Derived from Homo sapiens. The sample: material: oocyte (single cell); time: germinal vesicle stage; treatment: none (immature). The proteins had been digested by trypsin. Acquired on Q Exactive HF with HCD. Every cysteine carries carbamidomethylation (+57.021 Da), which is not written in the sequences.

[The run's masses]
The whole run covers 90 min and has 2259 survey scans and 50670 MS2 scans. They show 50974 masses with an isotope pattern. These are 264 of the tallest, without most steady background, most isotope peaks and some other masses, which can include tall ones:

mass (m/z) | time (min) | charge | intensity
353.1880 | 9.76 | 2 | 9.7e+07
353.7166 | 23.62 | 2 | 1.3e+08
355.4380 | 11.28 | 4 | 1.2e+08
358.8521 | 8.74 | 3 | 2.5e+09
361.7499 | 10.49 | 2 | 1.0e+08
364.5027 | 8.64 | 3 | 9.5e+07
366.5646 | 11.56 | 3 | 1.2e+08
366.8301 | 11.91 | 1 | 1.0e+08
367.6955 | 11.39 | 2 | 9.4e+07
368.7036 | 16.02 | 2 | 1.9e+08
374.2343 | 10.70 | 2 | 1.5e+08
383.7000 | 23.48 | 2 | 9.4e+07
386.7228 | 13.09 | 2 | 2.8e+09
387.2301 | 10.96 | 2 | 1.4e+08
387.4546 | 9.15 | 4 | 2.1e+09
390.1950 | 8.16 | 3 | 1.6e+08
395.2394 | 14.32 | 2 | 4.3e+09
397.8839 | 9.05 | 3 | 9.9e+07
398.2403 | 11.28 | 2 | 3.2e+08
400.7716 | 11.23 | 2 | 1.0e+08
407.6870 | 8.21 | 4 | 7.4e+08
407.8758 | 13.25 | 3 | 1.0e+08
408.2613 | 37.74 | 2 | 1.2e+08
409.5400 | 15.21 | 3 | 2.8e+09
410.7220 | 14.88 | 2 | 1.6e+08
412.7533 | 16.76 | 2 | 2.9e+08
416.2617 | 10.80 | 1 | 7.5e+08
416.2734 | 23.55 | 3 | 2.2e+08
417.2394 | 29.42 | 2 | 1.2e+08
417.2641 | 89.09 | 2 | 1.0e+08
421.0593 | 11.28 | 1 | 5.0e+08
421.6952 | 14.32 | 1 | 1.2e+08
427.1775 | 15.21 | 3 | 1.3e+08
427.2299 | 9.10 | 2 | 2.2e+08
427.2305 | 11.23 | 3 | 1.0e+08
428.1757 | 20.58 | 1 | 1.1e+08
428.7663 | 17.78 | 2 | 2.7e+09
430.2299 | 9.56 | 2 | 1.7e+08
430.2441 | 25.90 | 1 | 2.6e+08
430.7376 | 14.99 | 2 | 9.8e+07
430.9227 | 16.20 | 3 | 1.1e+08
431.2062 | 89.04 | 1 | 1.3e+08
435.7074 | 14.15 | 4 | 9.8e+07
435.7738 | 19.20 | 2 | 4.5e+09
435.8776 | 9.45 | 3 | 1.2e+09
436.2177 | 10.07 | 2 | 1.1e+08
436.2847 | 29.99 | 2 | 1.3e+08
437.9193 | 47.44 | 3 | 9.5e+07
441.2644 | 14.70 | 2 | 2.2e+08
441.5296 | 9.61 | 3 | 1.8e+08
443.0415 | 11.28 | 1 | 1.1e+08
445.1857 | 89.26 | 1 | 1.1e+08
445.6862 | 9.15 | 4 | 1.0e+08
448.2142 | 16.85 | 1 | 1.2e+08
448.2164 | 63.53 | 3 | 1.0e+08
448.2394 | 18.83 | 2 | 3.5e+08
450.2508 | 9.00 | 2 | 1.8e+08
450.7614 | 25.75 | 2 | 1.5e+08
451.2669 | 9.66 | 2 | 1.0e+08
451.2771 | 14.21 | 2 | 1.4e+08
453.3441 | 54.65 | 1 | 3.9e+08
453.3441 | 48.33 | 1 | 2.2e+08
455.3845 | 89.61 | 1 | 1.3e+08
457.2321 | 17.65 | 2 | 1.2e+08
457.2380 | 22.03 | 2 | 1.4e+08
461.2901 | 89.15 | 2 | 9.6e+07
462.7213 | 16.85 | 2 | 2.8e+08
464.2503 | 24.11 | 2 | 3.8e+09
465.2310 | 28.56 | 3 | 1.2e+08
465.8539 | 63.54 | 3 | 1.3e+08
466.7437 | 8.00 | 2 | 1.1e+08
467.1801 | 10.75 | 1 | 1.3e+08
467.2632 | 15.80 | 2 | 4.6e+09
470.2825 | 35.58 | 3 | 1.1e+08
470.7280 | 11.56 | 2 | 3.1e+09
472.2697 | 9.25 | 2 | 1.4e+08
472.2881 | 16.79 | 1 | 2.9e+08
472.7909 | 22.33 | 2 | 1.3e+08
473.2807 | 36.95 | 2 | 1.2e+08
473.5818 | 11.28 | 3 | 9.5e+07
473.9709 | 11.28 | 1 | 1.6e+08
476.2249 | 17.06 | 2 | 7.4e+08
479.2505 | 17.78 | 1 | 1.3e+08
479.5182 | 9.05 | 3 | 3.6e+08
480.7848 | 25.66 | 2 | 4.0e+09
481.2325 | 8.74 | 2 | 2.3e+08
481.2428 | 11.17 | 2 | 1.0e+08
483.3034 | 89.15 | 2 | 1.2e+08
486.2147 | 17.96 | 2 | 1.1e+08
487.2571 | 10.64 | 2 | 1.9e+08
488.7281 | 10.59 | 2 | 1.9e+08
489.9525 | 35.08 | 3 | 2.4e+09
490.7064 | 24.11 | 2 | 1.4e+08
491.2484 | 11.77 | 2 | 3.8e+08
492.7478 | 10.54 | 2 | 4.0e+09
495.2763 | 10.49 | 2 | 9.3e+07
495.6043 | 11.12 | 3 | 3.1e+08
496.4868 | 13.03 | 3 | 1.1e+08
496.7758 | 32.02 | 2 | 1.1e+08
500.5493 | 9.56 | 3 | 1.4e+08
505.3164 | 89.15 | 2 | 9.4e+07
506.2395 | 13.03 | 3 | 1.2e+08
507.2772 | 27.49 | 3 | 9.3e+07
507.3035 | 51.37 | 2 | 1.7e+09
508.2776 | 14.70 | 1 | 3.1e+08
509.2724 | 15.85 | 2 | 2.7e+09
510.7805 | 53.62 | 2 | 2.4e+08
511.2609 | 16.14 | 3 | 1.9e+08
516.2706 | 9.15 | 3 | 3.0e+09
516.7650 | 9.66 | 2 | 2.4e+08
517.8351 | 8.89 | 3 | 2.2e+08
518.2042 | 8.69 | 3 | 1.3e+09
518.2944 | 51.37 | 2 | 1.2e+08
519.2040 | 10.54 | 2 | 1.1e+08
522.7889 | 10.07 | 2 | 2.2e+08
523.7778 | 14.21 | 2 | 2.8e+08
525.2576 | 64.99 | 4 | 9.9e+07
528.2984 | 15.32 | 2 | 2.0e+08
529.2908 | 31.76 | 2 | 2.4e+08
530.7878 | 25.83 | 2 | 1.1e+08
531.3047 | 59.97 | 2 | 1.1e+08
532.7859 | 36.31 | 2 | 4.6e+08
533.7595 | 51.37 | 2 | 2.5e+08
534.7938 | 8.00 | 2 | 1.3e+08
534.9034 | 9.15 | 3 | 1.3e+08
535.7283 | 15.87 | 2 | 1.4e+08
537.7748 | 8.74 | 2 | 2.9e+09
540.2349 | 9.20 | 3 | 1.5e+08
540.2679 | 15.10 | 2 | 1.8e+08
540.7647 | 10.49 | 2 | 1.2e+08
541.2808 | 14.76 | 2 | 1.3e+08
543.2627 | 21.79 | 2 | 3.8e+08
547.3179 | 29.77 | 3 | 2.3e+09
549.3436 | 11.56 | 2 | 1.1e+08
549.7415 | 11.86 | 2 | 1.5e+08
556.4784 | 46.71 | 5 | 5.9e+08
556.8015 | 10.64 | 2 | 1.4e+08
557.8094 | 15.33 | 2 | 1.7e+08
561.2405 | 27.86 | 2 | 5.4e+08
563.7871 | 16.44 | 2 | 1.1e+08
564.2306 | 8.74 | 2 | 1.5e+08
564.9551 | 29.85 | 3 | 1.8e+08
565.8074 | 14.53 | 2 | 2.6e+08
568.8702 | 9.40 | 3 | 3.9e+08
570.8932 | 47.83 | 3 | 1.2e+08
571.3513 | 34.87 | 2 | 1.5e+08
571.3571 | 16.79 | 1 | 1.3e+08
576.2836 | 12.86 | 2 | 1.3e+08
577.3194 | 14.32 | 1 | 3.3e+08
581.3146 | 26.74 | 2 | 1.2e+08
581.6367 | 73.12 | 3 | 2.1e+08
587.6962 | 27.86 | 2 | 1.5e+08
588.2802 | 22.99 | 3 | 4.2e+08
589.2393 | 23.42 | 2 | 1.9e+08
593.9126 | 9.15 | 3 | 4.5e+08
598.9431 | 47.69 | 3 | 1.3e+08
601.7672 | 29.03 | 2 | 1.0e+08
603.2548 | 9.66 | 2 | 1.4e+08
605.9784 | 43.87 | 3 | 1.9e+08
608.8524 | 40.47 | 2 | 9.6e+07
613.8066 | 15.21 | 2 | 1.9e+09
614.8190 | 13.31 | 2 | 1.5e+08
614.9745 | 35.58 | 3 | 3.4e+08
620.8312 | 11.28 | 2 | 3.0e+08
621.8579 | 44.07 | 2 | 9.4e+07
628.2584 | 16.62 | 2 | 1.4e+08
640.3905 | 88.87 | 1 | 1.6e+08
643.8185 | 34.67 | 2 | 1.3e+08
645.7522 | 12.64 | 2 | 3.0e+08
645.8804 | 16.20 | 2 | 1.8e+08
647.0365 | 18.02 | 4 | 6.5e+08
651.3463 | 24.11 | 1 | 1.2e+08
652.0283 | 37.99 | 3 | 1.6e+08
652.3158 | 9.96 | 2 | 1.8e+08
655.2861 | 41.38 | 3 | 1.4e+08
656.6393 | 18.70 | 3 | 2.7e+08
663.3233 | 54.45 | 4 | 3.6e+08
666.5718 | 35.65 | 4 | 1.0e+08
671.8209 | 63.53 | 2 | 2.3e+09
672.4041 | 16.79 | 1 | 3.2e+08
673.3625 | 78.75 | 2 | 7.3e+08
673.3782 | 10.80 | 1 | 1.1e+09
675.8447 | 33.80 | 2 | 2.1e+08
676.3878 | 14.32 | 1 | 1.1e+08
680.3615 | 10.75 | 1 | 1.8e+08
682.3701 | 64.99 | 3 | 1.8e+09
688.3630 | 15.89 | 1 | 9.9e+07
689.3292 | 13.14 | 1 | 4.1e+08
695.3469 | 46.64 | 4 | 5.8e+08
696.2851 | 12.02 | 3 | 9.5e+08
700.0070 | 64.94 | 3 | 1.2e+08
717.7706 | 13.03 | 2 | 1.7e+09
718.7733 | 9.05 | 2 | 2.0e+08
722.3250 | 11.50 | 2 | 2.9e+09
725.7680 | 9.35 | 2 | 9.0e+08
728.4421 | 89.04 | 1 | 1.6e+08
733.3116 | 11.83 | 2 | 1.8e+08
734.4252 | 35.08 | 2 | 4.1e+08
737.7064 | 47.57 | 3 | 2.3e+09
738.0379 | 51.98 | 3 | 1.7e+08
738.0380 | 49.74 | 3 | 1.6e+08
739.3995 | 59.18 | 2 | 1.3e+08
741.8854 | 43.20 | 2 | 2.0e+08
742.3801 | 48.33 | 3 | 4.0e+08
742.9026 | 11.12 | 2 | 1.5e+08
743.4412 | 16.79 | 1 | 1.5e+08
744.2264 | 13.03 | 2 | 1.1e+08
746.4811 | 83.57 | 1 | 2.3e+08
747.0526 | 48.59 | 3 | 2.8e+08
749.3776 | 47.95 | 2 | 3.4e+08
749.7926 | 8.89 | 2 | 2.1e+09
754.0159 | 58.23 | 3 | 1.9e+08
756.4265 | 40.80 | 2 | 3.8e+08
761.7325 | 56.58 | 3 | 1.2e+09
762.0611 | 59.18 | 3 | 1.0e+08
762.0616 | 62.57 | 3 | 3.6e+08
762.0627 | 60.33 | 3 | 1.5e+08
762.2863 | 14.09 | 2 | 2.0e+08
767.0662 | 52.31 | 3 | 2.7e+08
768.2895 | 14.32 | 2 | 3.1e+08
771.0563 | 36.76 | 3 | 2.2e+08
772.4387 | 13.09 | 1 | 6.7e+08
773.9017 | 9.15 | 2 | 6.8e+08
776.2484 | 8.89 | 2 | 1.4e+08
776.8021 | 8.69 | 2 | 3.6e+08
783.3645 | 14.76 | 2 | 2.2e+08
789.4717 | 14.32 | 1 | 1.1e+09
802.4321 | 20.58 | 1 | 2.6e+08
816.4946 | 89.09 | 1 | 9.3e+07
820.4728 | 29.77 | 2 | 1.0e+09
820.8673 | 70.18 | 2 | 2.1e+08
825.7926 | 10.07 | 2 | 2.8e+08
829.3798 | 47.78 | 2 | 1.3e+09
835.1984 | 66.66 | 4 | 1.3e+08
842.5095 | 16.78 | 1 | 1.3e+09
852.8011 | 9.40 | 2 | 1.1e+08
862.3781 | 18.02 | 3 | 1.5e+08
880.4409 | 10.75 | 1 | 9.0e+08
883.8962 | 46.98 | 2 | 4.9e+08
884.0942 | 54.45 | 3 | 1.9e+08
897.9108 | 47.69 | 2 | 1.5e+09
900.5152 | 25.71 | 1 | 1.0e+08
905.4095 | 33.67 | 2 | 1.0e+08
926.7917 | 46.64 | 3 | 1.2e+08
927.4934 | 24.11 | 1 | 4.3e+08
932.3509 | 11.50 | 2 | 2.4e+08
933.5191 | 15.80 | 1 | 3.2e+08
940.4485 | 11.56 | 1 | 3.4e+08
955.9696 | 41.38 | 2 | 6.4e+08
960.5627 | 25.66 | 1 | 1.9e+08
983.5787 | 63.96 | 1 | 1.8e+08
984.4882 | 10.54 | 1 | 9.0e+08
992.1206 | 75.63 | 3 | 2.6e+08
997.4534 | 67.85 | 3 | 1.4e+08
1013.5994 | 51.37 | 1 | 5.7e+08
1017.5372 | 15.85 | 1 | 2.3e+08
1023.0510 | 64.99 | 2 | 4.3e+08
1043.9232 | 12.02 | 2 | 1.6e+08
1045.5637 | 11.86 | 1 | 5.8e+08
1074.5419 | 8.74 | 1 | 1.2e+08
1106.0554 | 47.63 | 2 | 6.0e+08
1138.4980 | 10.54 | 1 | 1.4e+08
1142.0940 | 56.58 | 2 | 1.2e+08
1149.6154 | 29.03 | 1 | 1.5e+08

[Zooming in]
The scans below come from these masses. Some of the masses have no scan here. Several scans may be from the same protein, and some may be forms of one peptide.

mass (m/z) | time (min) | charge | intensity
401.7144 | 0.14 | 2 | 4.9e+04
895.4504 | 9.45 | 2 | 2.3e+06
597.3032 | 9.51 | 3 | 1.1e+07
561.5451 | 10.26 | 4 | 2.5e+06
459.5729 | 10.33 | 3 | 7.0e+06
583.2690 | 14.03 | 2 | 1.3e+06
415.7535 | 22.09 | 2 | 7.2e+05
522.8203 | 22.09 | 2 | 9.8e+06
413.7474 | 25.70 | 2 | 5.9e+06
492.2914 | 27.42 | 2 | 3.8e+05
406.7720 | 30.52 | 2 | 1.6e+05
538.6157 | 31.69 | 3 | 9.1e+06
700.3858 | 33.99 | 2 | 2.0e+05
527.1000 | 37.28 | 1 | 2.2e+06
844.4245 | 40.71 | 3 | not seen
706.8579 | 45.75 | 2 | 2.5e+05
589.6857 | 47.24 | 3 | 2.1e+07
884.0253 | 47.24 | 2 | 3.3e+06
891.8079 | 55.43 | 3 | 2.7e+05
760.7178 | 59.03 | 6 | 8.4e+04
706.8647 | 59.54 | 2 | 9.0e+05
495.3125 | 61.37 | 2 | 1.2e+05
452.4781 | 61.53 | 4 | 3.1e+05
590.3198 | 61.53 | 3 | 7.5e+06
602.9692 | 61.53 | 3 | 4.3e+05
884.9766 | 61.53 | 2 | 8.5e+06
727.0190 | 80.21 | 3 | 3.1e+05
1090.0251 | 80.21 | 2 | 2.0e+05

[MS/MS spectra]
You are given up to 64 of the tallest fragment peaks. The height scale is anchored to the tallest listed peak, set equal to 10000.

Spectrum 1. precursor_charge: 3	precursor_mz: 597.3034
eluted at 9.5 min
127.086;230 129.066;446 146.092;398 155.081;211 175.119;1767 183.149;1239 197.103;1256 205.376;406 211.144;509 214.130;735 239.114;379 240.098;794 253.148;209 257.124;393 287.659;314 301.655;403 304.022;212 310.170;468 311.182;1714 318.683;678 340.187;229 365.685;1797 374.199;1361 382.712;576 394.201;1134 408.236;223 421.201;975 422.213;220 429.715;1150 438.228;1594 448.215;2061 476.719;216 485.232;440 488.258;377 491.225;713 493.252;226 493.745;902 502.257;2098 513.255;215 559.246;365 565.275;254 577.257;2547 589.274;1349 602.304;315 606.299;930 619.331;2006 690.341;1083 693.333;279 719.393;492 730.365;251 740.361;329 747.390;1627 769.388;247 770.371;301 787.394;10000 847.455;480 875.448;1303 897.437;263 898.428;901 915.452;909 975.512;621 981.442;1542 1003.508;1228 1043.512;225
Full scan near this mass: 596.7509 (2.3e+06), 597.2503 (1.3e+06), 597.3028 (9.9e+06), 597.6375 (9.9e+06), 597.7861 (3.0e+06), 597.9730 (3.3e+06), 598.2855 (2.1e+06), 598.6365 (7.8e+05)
Labelled peaks: 175.119 y(1); 448.215 y(4); 577.257 y(5); 690.341 y(6); 787.394 y(7); 394.201 y(7)^2; 915.452 y(8); 1043.512 y(9); 740.361 y(13)^2; 155.081 b(2); 311.182 b(3); 408.236 b(4); 253.148 b(5)^2; 619.331 b(6); 310.170 b(6)^2; 747.390 b(7); 374.199 b(7)^2; 875.448 b(8); 438.228 b(8)^2; 1003.508 b(9); 502.257 b(9)^2; 559.246 y(5)-H2O; 769.388 y(7)-H2O; 770.371 y(7)-NH3; 897.437 y(8)-H2O; 898.428 y(8)-NH3; 513.255 y(9)-H2O^2; 488.258 b(5)-NH3; 602.304 b(6)-NH3; 301.655 b(6)-NH3^2; 730.365 b(7)-NH3; 365.685 b(7)-NH3^2; 429.715 b(8)-NH3^2; 493.252 b(9)-H2O^2; 493.745 b(9)-NH3^2; 127.086 a(2); 719.393 a(7); 847.455 a(8); 975.512 a(9); 183.149 int(PI-CO); 211.144 int(PI); 257.124 int(QQ); 340.187 int(PIE); 565.275 int(PPNQQ); 693.333 int(PPNQQQ)
Best hit: GPRPPNQQQPIEGTDR
Confidence in the match: confident
Protein: Y-box-binding protein 2 (YBX2, Q9Y2T7)

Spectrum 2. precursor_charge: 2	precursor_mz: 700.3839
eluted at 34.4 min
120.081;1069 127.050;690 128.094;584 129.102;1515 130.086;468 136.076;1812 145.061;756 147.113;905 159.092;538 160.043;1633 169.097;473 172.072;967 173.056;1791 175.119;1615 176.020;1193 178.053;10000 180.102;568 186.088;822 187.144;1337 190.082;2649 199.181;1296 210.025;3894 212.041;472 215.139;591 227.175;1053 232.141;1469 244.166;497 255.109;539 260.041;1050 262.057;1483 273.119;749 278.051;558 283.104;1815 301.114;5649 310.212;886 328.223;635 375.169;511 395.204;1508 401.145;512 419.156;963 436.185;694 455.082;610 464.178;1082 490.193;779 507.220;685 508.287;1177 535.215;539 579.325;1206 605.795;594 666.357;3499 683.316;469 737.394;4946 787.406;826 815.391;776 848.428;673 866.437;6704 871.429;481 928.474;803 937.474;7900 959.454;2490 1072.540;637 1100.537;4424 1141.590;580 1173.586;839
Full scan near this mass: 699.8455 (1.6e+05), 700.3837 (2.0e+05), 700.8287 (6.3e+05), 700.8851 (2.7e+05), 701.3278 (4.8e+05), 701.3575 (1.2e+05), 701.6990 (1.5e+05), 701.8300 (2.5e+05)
Labelled peaks: 175.119 y(1); 787.406 y(7); 959.454 y(9); 1072.540 y(10); 1173.586 y(11); 227.175 b(2); 328.223 b(3); 310.212 b(3)-H2O; 199.181 a(2)
Best hit: LLTIGDANGEIQR
Confidence in the match: probable
Protein: Histone-arginine methyltransferase CARM1 (CARM1, Q86X55)

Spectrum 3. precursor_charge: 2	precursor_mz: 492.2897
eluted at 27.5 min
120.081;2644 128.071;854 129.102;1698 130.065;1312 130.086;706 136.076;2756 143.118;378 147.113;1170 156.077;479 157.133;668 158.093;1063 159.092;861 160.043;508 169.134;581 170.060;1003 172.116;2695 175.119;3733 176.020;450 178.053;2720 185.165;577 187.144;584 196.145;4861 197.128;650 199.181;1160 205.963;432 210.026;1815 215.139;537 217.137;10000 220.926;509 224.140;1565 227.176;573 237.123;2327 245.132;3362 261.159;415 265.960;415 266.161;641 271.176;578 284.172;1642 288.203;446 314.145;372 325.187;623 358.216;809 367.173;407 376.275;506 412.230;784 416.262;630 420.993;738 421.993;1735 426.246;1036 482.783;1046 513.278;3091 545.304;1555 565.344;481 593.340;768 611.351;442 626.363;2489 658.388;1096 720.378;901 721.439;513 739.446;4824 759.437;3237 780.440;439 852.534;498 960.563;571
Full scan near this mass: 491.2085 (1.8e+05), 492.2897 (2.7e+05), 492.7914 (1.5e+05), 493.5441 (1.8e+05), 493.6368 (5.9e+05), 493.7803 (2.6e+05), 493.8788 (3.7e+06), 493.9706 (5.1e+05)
Labelled peaks: 147.113 y(1); 284.172 y(2); 412.230 y(4); 513.278 y(5); 626.363 y(6); 739.446 y(7); 852.534 y(8); 245.132 b(2); 358.216 b(3); 129.102 y(1)-H2O; 130.086 y(1)-NH3; 266.161 y(2)-H2O; 721.439 y(7)-H2O; 217.137 a(2); 367.173 int(TGAH)
Best hit: MILITGAHK
Confidence in the match: confident
Protein: Glucosamine-6-phosphate deaminase 2 (GNPDA2, Q8TDQ7) (or a close relative)

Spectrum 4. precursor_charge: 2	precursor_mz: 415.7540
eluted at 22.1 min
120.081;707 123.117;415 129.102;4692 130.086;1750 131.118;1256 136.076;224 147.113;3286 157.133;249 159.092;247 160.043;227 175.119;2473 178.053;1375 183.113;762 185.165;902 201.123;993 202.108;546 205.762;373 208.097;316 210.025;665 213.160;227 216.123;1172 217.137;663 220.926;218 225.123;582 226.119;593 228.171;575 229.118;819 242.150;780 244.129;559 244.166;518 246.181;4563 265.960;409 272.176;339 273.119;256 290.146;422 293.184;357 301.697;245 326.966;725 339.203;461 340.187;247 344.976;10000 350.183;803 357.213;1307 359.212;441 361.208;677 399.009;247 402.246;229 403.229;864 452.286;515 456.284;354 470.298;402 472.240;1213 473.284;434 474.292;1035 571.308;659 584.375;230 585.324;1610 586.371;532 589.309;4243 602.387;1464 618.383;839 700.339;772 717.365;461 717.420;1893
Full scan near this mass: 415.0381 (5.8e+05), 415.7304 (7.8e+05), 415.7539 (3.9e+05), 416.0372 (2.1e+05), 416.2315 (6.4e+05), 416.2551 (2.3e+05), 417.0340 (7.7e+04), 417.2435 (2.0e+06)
Labelled peaks: 147.113 y(1); 246.181 y(2); 361.208 y(3); 474.292 y(4); 602.387 y(5); 301.697 y(5)^2; 717.420 y(6); 359.212 y(6)^2; 229.118 b(2); 357.213 b(3); 470.298 b(4); 585.324 b(5); 129.102 y(1)-H2O; 130.086 y(1)-NH3; 228.171 y(2)-H2O; 456.284 y(4)-H2O; 584.375 y(5)-H2O; 293.184 y(5)-NH3^2; 339.203 b(3)-H2O; 340.187 b(3)-NH3; 452.286 b(4)-H2O; 201.123 a(2); 472.240 int(DKLD)
Best hit: LDKLDVK
Confidence in the match: confident
Protein: Phosphoglycerate kinase 1 (PGK1, P00558)

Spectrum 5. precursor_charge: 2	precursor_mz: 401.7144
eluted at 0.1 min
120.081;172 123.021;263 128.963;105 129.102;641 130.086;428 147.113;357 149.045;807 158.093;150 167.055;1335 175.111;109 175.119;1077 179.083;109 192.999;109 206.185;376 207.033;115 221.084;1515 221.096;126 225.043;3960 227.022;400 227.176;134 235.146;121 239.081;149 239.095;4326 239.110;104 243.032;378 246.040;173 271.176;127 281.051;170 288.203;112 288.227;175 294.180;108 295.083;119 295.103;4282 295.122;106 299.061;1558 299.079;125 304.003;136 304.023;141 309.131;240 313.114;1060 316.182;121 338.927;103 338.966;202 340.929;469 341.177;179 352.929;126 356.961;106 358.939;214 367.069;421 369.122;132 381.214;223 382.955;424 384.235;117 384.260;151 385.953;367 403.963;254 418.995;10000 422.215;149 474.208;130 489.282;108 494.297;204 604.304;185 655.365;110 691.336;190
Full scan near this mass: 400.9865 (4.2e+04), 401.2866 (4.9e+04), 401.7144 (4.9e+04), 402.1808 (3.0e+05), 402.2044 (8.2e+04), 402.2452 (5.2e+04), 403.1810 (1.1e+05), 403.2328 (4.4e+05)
Labelled peaks: 147.113 y(1); 294.180 y(2); 381.214 y(3); 494.297 y(4); 316.182 y(5)^2; 309.131 b(3); 422.215 b(4); 129.102 y(1)-H2O; 130.086 y(1)-NH3; 120.081 Imm-F
Best hit: NGHLSFK
Confidence in the match: probable
Protein: Glucosamine-6-phosphate deaminase 2 (GNPDA2, Q8TDQ7)

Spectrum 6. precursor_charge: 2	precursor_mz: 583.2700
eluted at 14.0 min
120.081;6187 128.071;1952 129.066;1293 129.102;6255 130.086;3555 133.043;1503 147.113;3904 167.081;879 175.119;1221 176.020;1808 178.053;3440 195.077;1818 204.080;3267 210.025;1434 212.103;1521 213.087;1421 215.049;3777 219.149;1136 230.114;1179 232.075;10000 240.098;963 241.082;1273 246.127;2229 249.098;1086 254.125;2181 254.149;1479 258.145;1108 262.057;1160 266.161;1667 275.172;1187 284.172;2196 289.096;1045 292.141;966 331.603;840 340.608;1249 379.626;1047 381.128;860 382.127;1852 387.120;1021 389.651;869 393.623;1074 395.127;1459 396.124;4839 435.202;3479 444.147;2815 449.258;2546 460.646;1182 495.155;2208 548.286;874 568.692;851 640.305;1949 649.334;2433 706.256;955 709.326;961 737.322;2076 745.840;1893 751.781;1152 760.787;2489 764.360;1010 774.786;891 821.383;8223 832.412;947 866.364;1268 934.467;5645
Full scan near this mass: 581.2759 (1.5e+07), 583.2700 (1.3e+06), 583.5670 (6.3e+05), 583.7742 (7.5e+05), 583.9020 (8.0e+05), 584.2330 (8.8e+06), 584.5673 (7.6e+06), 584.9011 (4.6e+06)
Labelled peaks: 147.113 y(1); 275.172 y(2); 435.202 y(3); 548.286 y(4); 649.334 y(5); 764.360 y(6); 821.383 y(7); 934.467 y(8); 232.075 b(2); 129.102 y(1)-H2O; 130.086 y(1)-NH3; 258.145 y(2)-NH3; 204.080 a(2); 133.043 Imm-C(cam)
Best hit: ACIGDTLCQK
Confidence in the match: confident
Protein: Ubiquitin-like modifier-activating enzyme 6 (UBA6, A0AVT1)

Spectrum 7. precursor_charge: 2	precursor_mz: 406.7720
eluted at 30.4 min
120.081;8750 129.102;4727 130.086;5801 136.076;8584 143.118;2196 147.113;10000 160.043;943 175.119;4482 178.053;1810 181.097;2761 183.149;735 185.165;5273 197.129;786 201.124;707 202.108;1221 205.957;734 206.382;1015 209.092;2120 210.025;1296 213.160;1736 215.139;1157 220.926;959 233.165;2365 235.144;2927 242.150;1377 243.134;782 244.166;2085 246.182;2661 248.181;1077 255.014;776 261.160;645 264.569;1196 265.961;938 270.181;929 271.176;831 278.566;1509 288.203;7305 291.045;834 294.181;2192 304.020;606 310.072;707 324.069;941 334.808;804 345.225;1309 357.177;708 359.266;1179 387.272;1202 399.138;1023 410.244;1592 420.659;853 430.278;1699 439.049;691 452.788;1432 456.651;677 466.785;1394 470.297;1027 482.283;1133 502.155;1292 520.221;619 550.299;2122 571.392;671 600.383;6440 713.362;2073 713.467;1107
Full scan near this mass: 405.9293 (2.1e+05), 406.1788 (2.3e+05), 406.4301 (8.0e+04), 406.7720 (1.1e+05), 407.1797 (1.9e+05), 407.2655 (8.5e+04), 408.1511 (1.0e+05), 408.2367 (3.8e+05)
Labelled peaks: 175.119 y(1); 430.278 y(4); 600.383 y(6); 713.467 y(7); 213.160 b(2); 270.181 b(3); 185.165 a(2)
Best hit: VLGIAIAR
Confidence in the match: likely
Other contenders: VLAQLLR, unlikely
Protein: Guanine nucleotide exchange factor VAV3 (VAV3, Q9UKW4), if the peptide is right

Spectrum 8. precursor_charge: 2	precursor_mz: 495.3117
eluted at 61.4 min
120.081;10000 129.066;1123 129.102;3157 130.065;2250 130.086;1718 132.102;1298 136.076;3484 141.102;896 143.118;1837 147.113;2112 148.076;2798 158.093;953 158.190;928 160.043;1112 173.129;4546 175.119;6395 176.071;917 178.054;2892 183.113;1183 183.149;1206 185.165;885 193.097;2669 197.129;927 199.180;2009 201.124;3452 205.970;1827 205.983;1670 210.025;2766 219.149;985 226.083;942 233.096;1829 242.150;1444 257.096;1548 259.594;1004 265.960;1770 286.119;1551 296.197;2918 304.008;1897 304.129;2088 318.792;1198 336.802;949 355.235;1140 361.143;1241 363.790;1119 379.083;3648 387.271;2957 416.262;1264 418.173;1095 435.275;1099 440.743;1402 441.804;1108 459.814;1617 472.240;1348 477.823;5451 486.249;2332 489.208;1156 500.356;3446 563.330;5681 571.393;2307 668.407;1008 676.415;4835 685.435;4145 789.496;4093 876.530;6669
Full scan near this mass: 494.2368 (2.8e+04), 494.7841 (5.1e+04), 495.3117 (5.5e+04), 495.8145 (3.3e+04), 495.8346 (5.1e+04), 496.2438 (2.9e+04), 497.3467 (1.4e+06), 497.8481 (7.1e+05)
Labelled peaks: 175.119 y(1); 435.275 y(3); 563.330 y(4); 676.415 y(5); 789.496 y(6); 876.530 y(7); 201.124 b(2); 158.093 y(1)-NH3; 183.113 b(2)-H2O; 296.197 b(3)-H2O; 173.129 a(2); 355.235 int(LIQ); 120.081 Imm-F
Best hit: ISLIQIFR
Confidence in the match: probable
Protein: Pre-mRNA-processing-splicing factor 8 (PRPF8, Q6P2Q9)

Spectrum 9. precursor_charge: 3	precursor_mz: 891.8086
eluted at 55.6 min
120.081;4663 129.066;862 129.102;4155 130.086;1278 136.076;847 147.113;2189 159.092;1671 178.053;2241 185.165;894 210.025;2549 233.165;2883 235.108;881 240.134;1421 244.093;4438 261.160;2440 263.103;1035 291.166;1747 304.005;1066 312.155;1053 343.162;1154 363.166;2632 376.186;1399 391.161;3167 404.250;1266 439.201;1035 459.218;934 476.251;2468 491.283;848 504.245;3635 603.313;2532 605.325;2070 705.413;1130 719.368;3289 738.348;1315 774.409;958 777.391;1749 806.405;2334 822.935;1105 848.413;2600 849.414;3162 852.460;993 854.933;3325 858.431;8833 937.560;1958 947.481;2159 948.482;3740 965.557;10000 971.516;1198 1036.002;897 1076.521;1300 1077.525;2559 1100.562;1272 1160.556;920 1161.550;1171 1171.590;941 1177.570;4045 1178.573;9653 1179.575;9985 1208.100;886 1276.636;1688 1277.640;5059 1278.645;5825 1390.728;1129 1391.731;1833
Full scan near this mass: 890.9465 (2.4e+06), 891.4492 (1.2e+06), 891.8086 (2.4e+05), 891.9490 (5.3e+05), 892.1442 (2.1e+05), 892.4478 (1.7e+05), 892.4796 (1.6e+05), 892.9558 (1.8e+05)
Labelled peaks: 147.113 y(1); 291.166 y(3); 603.313 y(7); 858.431 y(10); 971.516 y(11); 1100.562 y(12); 1171.590 y(13); 806.405 y(17)^2; 854.933 y(18)^2; 261.160 b(2); 965.557 b(9); 129.102 y(1)-H2O; 130.086 y(1)-NH3; 774.409 y(17)-CH4SO^2; 822.935 y(18)-CH4SO^2; 233.165 a(2); 937.560 a(9); 439.201 int(PPPM[+15.9949]); 120.081 Imm-F
Best hit: FIPRPPSVAPPPM[+15.9949]VAEIPSAGTGPGSK
Confidence in the match: probable
Protein: Y-box-binding protein 2 (YBX2, Q9Y2T7)
Further peaks fit a co-eluting peptide: GADFLVTEVENGGSLGSK (2+, m/z 890.45): 129.066 b(2); 244.093 b(3); 391.161 b(4); 404.250 y(4); 491.283 y(5); 504.245 b(5); 605.325 y(7); 719.368 y(8); 848.413 y(9); 947.481 y(10); 1076.521 y(11); 1177.570 y(12); 1276.636 y(13)

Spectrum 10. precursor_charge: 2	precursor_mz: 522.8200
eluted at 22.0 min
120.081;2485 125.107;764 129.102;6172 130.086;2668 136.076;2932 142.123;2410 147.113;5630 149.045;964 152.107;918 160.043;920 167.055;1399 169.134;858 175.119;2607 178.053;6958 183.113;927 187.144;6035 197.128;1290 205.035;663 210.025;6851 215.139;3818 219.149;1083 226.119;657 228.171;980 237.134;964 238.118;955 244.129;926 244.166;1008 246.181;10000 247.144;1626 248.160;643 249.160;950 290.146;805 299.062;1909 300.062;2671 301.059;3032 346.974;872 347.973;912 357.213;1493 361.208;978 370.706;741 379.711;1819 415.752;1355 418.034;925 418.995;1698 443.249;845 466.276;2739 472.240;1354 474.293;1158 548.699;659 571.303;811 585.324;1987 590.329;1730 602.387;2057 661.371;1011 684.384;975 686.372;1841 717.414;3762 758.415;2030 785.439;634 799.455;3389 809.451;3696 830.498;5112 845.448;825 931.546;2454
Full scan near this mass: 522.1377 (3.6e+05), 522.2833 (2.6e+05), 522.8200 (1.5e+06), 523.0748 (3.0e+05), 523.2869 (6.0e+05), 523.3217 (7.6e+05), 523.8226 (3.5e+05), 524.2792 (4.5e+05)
Relative to scan 4, the neutral mass is about 214.13 Da heavier. The two peak together, so the shorter may have broken off the longer in the ion source. Recurring here: that scan's y(1), y(2), y(3), y(4), y(5) and y(6). Moved by the same mass, divided by the ion's charge: scan 4's b(2) to 443.249 (b(4) here), b(5) to 799.455 (b(7) here), y(6)^2 to 466.276 (y(8)^2 here).
Labelled peaks: 147.113 y(1); 246.181 y(2); 361.208 y(3); 474.293 y(4); 602.387 y(5); 717.414 y(6); 830.498 y(7); 415.752 y(7)^2; 931.546 y(8); 466.276 y(8)^2; 215.139 b(2); 443.249 b(4); 799.455 b(7); 129.102 y(1)-H2O; 130.086 y(1)-NH3; 228.171 y(2)-H2O; 197.128 b(2)-H2O; 187.144 a(2); 357.213 int(LDK); 472.240 int(DKLD)
Best hit: LTLDKLDVK
Confidence in the match: confident
Protein: Phosphoglycerate kinase 1 (PGK1, P00558)

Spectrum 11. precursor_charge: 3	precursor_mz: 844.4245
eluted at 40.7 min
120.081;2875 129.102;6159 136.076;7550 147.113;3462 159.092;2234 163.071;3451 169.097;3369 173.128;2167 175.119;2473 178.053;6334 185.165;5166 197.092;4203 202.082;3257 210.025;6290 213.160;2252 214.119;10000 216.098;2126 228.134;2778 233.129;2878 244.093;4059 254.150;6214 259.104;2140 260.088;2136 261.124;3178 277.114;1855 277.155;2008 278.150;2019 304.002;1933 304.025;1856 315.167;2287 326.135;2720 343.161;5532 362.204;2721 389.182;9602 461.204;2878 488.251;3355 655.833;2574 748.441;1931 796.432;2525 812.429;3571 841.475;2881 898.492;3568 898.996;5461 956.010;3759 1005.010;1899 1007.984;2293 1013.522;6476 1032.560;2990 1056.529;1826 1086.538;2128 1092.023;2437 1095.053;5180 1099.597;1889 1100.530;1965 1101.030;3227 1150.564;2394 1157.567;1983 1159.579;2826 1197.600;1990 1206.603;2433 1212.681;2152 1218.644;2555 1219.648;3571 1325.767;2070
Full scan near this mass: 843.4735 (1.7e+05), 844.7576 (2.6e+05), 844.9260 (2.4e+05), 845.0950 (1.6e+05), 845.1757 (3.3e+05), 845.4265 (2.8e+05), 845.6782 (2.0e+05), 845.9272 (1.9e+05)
Labelled peaks: 147.113 y(1); 362.204 y(3); 796.432 y(7); 1099.597 y(9); 1212.681 y(10); 1325.767 y(11); 748.441 y(13)^2; 841.475 y(15)^2; 898.492 y(16)^2; 956.010 y(17)^2; 1013.522 y(18)^2; 1095.053 y(19)^2; 1159.579 y(20)^2; 214.119 b(2); 343.161 b(3); 129.102 y(1)-H2O; 1005.010 y(18)-NH3^2; 1086.538 y(19)-NH3^2; 1150.564 y(20)-H2O^2; 197.092 b(2)-NH3; 326.135 b(3)-NH3; 315.167 a(3); 244.093 int(GEG); 120.081 Imm-F; 136.076 Imm-Y; 898.996 y(16)^2 13C
Best hit: VNEYDDNGEGIILFRPSHLTNK
Confidence in the match: confident
Protein: Protein disulfide-isomerase A3 (PDIA3, P30101)

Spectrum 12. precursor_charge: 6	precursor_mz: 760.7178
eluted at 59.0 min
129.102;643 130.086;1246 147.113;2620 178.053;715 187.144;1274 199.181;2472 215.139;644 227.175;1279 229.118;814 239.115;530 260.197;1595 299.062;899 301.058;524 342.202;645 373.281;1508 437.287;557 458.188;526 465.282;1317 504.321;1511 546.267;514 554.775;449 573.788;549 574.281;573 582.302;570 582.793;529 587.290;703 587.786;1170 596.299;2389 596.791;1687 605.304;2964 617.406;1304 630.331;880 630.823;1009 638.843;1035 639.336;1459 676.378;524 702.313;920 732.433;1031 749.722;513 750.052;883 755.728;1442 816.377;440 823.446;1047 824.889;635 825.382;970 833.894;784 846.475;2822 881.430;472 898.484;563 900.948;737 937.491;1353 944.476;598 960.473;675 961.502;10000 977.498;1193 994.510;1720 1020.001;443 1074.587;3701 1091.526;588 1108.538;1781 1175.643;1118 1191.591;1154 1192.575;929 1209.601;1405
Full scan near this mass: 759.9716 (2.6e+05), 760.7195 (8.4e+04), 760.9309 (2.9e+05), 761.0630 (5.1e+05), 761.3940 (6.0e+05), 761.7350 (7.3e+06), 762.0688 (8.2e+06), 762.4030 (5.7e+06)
Labelled peaks: 147.113 y(1); 260.197 y(2); 373.281 y(3); 187.144 y(3)^2; 1191.591 y(9); 596.299 y(9)^2; 129.102 y(1)-H2O; 130.086 y(1)-NH3; 587.290 y(9)-H2O^2; 587.786 y(9)-NH3^2; 702.313 y(11)-NH3^2
Best hit: ETECSRVGKQSFIITLGCNSVLIQFATPNDFCSFYNILK as its M+2 isotope
Confidence in the match: possible
Other contenders: ETECSRVGKQSFIITLGCN[+0.9840]SVLIQFATPNDFCSFYNILK as its M+1 isotope, unlikely
Protein: Histone-arginine methyltransferase CARM1 (CARM1, Q86X55), if the peptide is right

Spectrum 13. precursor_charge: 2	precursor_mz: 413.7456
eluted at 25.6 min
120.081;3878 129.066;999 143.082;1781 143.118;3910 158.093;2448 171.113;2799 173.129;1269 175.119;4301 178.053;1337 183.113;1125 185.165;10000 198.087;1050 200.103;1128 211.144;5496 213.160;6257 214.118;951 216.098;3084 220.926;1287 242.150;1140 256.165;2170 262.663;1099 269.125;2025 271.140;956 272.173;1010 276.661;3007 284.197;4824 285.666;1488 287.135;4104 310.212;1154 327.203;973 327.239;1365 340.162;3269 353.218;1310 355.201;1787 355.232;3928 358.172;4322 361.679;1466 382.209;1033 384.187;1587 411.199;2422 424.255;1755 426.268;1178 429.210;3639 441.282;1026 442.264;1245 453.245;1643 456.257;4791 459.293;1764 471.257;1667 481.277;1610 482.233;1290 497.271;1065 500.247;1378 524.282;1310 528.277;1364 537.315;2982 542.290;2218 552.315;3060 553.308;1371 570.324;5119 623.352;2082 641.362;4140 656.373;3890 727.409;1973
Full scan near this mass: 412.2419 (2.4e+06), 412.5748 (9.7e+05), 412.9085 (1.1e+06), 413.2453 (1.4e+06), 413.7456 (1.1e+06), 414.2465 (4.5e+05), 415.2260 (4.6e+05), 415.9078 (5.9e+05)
Labelled peaks: 175.119 y(1); 727.409 y(6); 214.118 b(2); 327.203 b(3); 424.255 b(4); 158.093 y(1)-NH3; 355.201 y(6)-H2O^2
Best hit: VNLPEVR
Confidence in the match: likely
Other contenders: VAPRLDR, unlikely
Protein: Retinal homeobox protein Rx (RAX, Q9Y2V3), if the peptide is right

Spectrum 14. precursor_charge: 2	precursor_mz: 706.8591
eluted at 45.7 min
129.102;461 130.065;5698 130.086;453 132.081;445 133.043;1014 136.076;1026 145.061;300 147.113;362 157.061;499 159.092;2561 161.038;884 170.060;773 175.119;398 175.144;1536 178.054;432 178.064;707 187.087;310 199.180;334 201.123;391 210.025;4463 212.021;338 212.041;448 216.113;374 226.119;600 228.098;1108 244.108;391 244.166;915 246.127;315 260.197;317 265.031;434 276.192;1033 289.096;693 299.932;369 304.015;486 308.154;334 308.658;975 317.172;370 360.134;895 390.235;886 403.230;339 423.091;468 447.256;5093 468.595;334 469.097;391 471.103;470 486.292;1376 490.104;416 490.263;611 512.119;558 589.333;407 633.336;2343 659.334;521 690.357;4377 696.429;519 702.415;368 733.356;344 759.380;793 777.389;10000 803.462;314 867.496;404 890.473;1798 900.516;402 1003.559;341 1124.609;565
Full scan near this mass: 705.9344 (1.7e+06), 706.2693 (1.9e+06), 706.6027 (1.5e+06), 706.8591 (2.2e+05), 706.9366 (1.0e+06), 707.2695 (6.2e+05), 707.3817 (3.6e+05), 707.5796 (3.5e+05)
Labelled peaks: 147.113 y(1); 260.197 y(2); 486.292 y(4); 696.429 y(6); 867.496 y(8); 1124.609 y(10); 289.096 b(2); 360.134 b(3); 129.102 y(1)-H2O; 130.086 y(1)-NH3; 133.043 a(1); 159.092 Imm-W
Best hit: CQAWGNPLPELK
Confidence in the match: likely
Protein: Intercellular adhesion molecule 1 (ICAM1, P05362), if the peptide is right

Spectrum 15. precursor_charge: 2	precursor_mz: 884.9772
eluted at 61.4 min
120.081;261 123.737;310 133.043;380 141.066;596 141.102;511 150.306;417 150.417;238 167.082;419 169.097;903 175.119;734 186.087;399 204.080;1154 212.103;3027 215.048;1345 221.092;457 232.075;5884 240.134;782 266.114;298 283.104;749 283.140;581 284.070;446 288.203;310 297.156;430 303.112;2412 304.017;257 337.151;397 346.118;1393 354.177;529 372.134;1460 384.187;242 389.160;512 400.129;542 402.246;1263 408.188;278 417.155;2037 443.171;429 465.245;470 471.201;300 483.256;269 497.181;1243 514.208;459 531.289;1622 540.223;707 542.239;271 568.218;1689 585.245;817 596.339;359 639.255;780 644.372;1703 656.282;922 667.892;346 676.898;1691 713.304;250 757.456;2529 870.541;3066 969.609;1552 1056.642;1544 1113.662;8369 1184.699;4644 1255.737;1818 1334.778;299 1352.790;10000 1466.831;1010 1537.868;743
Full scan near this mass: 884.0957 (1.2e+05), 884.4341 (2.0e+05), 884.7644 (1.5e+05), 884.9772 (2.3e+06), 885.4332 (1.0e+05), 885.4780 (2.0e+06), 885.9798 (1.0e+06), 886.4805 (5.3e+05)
Labelled peaks: 175.119 y(1); 288.203 y(2); 402.246 y(3); 531.289 y(4); 644.372 y(5); 757.456 y(6); 870.541 y(7); 969.609 y(8); 1056.642 y(9); 1113.662 y(10); 1184.699 y(11); 1255.737 y(12); 1352.790 y(13); 676.898 y(13)^2; 1466.831 y(14); 1537.868 y(15); 232.075 b(2); 303.112 b(3); 417.155 b(4); 514.208 b(5); 585.245 b(6); 656.282 b(7); 713.304 b(8); 1334.778 y(13)-H2O; 667.892 y(13)-H2O^2; 400.129 b(4)-NH3; 497.181 b(5)-NH3; 568.218 b(6)-NH3; 639.255 b(7)-NH3; 204.080 a(2); 389.160 a(4); 141.102 int(PA-CO); 169.097 int(PA); 186.087 int(AN); 212.103 int(NP); 240.134 int(PAA); 283.140 int(ANP); 297.156 int(PAAG); 346.118 int(CAN); 354.177 int(ANPA); 384.187 int(PAAGS); 443.171 int(CANP); 483.256 int(PAAGSV); 133.043 Imm-C(cam)
Best hit: ACANPAAGSVILLENLR
Confidence in the match: confident
Protein: Phosphoglycerate kinase 1 (PGK1, P00558)

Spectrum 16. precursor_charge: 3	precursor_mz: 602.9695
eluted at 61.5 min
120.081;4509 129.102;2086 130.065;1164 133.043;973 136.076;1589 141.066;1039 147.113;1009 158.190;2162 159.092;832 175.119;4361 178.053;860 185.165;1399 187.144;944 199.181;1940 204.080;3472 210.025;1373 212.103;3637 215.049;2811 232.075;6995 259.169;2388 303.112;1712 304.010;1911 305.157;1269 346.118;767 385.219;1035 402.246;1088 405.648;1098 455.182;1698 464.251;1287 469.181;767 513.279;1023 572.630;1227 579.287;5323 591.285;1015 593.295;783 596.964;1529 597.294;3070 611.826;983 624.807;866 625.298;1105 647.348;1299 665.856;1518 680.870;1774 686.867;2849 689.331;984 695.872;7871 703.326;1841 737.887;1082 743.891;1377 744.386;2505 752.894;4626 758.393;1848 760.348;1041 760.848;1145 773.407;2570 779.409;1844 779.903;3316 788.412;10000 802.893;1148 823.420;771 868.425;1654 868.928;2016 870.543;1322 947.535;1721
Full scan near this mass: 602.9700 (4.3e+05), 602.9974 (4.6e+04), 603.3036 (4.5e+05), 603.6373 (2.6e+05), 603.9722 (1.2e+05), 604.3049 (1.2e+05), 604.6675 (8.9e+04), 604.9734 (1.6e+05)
Compared with scan 15, the neutral mass is about 37.95 Da heavier. The peaks in common include that scan's b(2), b(3), y(1) and y(3). Moved by the same mass, divided by the ion's charge: scan 15's y(13)^2 to 695.872.
Labelled peaks: 175.119 y(1); 402.246 y(3); 611.826 y(11)^2; 647.348 y(12)^2; 695.872 y(13)^2; 752.894 y(14)^2; 788.412 y(15)^2; 868.425 y(16)^2; 579.287 y(16)^3; 232.075 b(2); 303.112 b(3); 385.219 y(3)-NH3; 686.867 y(13)-H2O^2; 743.891 y(14)-H2O^2; 744.386 y(14)-NH3^2; 779.409 y(15)-H2O^2; 779.903 y(15)-NH3^2; 204.080 a(2); 596.964 precursor-H2O^3; 597.294 precursor-NH3^3; 212.103 int(NP); 346.118 int(CAN); 133.043 Imm-C(cam); 868.928 y(16)^2 13C
Best hit: ACANPAAGSVILLENLR plus a potassium ion in place of a proton (+37.956 Da), site not determined
Confidence in the match: probable
Protein: Phosphoglycerate kinase 1 (PGK1, P00558)

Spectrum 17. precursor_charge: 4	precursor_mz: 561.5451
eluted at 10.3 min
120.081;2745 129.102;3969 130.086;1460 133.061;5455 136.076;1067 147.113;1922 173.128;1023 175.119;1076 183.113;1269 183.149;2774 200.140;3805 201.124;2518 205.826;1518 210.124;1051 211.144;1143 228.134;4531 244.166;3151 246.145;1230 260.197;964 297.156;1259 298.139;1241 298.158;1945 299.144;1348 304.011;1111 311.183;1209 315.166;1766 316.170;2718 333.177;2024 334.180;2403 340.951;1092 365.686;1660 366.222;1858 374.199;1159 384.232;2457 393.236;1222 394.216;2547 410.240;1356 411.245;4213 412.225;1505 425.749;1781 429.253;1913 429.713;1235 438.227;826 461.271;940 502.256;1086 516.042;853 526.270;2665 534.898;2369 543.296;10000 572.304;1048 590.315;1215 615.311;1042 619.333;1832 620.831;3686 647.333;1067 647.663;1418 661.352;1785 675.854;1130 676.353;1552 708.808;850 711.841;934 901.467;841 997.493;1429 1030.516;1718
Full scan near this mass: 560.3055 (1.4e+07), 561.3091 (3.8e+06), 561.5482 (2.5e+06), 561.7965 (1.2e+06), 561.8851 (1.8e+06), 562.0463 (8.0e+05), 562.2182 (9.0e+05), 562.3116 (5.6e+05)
Against scan 1, this peptide measures about 453.26 Da heavier. Recurring here: scan 1's b(3), b(6), b(7)^2, b(8)^2 and b(9)^2. Shifted by that mass, divided by the ion's charge: that scan's y(4) to 901.467 (y(8) here), y(5) to 1030.516 (y(9) here), y(7)^2 to 620.831 (y(11)^2 here).
Labelled peaks: 147.113 y(1); 244.166 y(2); 901.467 y(8); 1030.516 y(9); 572.304 y(10)^2; 620.831 y(11)^2; 311.183 b(3); 619.333 b(6); 374.199 b(7)^2; 438.227 b(8)^2; 502.256 b(9)^2; 129.102 y(1)-H2O; 130.086 y(1)-NH3; 675.854 y(12)-H2O^2; 676.353 y(12)-NH3^2; 365.686 b(7)-NH3^2; 429.713 b(8)-NH3^2
Best hit: GPRPPNQQQPIEGTDRVEPK
Confidence in the match: confident
Protein: Y-box-binding protein 2 (YBX2, Q9Y2T7)

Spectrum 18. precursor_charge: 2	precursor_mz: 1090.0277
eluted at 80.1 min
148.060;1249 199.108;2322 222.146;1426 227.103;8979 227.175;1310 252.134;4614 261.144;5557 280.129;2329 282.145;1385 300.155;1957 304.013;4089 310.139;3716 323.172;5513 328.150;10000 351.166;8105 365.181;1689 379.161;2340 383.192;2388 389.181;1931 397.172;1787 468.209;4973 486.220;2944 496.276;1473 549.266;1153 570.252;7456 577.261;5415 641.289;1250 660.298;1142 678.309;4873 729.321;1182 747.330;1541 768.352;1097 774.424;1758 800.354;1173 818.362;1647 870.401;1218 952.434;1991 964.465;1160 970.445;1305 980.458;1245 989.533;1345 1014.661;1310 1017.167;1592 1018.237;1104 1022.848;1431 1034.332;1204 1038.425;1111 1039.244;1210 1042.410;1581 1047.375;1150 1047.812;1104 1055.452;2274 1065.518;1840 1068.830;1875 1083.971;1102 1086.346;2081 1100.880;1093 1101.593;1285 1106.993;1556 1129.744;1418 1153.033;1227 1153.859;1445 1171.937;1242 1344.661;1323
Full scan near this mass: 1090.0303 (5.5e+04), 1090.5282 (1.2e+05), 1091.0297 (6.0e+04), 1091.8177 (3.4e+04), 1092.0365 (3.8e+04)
Labelled peaks: 148.060 y(1); 261.144 y(2); 774.424 y(7); 280.129 b(3); 351.166 b(4); 577.261 b(6); 678.309 b(7); 660.298 b(7)-H2O; 747.330 b(8)-H2O; 818.362 b(9)-H2O; 252.134 a(3); 323.172 a(4); 549.266 a(6); 282.145 int(PTT-H2O); 300.155 int(PTT); 310.139 int(PET-H2O); 328.150 int(PET); 486.220 int(PETSA); 570.252 int(PVNSGD)
Best hit: [-17.0265]-QPAAPETSAPVNSGDPTTTILE
Confidence in the match: probable
Protein: Y-box-binding protein 2 (YBX2, Q9Y2T7)

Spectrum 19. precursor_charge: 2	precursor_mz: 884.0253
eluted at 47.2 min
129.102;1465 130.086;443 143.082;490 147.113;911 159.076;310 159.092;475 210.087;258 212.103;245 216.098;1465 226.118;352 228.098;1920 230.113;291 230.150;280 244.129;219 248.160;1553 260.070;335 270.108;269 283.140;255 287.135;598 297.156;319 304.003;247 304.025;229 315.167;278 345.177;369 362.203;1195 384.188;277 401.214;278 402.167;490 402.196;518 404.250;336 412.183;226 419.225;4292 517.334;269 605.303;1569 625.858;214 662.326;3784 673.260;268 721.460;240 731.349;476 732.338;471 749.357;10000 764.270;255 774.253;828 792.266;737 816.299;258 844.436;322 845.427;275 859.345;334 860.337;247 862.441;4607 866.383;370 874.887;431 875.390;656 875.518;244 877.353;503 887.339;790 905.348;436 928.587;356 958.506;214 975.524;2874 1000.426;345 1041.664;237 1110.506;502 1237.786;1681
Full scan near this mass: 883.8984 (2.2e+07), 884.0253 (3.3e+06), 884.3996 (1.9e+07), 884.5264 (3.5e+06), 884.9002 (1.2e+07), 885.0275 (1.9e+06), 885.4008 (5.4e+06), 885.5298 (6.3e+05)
Labelled peaks: 147.113 y(1); 404.250 y(4); 517.334 y(5); 928.587 y(9); 1041.664 y(10); 1237.786 y(12); 216.098 b(2); 287.135 b(3); 625.858 b(12)^2; 129.102 y(1)-H2O; 130.086 y(1)-NH3; 270.108 b(3)-NH3
Best hit: SQADKPVLAIQVLGTVK
Confidence in the match: probable
Protein: Y-box-binding protein 2 (YBX2, Q9Y2T7)

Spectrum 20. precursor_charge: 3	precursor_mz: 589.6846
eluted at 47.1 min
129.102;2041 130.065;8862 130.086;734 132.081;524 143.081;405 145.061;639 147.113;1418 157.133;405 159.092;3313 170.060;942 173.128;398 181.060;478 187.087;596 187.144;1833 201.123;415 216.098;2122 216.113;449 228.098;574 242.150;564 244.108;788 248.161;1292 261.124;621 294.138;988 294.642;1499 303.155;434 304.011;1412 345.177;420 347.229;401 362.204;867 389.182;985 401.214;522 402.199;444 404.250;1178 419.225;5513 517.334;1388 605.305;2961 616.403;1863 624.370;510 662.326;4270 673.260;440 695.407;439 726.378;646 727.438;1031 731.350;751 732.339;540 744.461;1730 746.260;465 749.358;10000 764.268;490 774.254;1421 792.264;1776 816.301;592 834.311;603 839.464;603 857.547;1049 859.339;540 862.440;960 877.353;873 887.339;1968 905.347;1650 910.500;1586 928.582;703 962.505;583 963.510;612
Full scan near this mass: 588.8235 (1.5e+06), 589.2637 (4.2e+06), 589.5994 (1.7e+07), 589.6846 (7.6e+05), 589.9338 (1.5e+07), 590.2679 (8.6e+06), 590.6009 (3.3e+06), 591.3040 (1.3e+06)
The same neutral mass as scan 19, at another charge and at about the same time. Recurring here: that scan's b(2), y(1), y(4), y(5) and y(9).
Labelled peaks: 147.113 y(1); 347.229 y(3); 404.250 y(4); 517.334 y(5); 616.403 y(6); 744.461 y(7); 857.547 y(8); 928.582 y(9); 216.098 b(2); 726.378 b(7); 839.464 b(8); 910.500 b(9); 129.102 y(1)-H2O; 130.086 y(1)-NH3; 727.438 y(7)-NH3
Best hit: SQADKPVLAIQVLGTVK
Confidence in the match: confident
Protein: Y-box-binding protein 2 (YBX2, Q9Y2T7)

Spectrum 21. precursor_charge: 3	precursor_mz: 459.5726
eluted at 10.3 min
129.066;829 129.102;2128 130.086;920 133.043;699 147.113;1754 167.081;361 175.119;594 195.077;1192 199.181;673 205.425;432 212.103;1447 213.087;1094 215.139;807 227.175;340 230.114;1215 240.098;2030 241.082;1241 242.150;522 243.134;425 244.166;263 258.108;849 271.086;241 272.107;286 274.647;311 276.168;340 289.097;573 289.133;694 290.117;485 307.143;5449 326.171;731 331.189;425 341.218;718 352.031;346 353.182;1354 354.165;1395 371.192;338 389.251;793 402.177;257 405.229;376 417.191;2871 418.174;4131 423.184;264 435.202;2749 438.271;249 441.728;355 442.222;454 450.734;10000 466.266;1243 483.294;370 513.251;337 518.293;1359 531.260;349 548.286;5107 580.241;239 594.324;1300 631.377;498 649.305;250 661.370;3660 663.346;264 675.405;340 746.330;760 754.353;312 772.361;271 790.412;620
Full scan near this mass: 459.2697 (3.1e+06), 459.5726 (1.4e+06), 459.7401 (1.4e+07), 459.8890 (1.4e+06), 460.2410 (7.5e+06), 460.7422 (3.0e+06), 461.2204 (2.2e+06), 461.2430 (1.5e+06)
Labelled peaks: 175.119 y(1); 276.168 y(2); 389.251 y(3); 518.293 y(4); 631.377 y(5); 746.330 b(7)
Best hit: KGESQTDIEITR
Confidence in the match: probable
Protein: T-complex protein 1 subunit gamma (CCT3, P49368)

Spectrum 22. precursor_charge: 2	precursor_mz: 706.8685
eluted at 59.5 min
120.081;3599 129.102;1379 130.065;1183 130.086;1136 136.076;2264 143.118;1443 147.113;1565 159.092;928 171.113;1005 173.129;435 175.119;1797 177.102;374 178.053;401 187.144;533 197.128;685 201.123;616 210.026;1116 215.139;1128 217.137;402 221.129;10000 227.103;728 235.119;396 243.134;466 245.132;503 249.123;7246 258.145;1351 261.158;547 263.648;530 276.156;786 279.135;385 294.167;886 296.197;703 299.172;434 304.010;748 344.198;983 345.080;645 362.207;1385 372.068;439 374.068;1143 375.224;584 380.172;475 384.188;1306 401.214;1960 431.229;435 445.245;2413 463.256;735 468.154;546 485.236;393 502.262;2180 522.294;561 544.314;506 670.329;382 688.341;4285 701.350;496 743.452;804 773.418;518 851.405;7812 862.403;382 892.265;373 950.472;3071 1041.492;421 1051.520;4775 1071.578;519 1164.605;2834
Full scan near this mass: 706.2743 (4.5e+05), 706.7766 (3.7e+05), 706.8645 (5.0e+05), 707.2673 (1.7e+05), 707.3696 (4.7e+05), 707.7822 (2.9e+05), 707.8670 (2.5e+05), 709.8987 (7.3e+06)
Labelled peaks: 175.119 y(1); 401.214 y(3); 502.262 y(4); 688.341 y(5); 851.405 y(6); 950.472 y(7); 1051.520 y(8); 1164.605 y(9); 249.123 b(2); 362.207 b(3); 463.256 b(4); 384.188 y(3)-NH3; 485.236 y(4)-NH3; 670.329 y(5)-H2O; 344.198 b(3)-H2O; 445.245 b(4)-H2O; 544.314 b(5)-H2O; 221.129 a(2); 173.129 int(TV-CO); 187.144 int(LT-CO); 197.128 int(LT-H2O); 201.123 int(TV); 215.139 int(LT); 227.103 int(PE); 261.158 int(FL); 120.081 Imm-F; 136.076 Imm-Y; 159.092 Imm-W
Best hit: TFLTVYWTPER
Confidence in the match: confident
Protein: Intercellular adhesion molecule 1 (ICAM1, P05362)

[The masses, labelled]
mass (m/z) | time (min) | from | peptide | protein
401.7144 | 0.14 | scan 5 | NGHLSFK | GNPDA2
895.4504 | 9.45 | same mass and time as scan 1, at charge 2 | GPRPPNQQQPIEGTDR | YBX2
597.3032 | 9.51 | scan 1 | GPRPPNQQQPIEGTDR | YBX2
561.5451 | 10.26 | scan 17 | GPRPPNQQQPIEGTDRVEPK | YBX2
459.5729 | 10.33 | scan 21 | KGESQTDIEITR | CCT3
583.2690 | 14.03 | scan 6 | ACIGDTLCQK | UBA6
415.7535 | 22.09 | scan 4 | LDKLDVK | PGK1
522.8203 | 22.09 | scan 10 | LTLDKLDVK | PGK1
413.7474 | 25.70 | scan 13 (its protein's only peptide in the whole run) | VNLPEVR (uncertain) | RAX, if the peptide is right (rests on one peptide)
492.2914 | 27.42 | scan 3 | MILITGAHK | GNPDA2 (or a close relative)
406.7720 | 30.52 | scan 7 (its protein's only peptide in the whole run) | VLGIAIAR (uncertain) | VAV3, if the peptide is right (rests on one peptide)
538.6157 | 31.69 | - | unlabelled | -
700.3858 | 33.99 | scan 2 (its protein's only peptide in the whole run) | LLTIGDANGEIQR | CARM1 (rests on one peptide)
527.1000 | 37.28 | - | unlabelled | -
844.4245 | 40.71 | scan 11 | VNEYDDNGEGIILFRPSHLTNK | PDIA3
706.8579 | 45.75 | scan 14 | CQAWGNPLPELK (uncertain) | ICAM1, if the peptide is right
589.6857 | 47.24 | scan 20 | SQADKPVLAIQVLGTVK | YBX2
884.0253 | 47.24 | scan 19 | SQADKPVLAIQVLGTVK | YBX2
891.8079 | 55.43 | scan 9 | FIPRPPSVAPPPM[+15.9949]VAEIPSAGTGPGSK | YBX2
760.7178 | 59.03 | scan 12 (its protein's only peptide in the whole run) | ETECSRVGKQSFIITLGCNSVLIQFATPNDFCSFYNILK as its M+2 isotope (only a guess) | CARM1, if the peptide is right (rests on one peptide)
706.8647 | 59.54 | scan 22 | TFLTVYWTPER | ICAM1
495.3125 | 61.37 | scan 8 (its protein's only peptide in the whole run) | ISLIQIFR | PRPF8 (rests on one peptide)
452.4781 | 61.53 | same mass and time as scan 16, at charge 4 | ACANPAAGSVILLENLR plus a potassium ion in place of a proton (+37.956 Da), site not determined | PGK1
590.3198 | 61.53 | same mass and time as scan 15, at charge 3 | ACANPAAGSVILLENLR | PGK1
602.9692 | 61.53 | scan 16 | ACANPAAGSVILLENLR with a potassium ion in place of a proton (+37.956 Da) (unlocalised) | PGK1
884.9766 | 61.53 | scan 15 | ACANPAAGSVILLENLR | PGK1
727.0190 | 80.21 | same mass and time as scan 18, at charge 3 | [-17.0265]-QPAAPETSAPVNSGDPTTTILE | YBX2
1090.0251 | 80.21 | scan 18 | [-17.0265]-QPAAPETSAPVNSGDPTTTILE | YBX2

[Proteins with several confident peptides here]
- Scans 1, 9, 17, 18, 19 and 20: 5 peptides of Y-box-binding protein 2 (YBX2, Q9Y2T7). These scans cover residues 83-99, 183-209, 237-256 and 343-364 of its 364 residues.
- Scans 3 and 5: 2 peptides of Glucosamine-6-phosphate deaminase 2 (GNPDA2, Q8TDQ7). These scans cover residues 58-64 and 200-208 of its 276 residues. 1 of the peptides could also come from a close relative.
- Scans 4, 10, 15 and 16: 3 peptides of Phosphoglycerate kinase 1 (PGK1, P00558). These scans cover residues 7-15 and 107-123 of its 417 residues.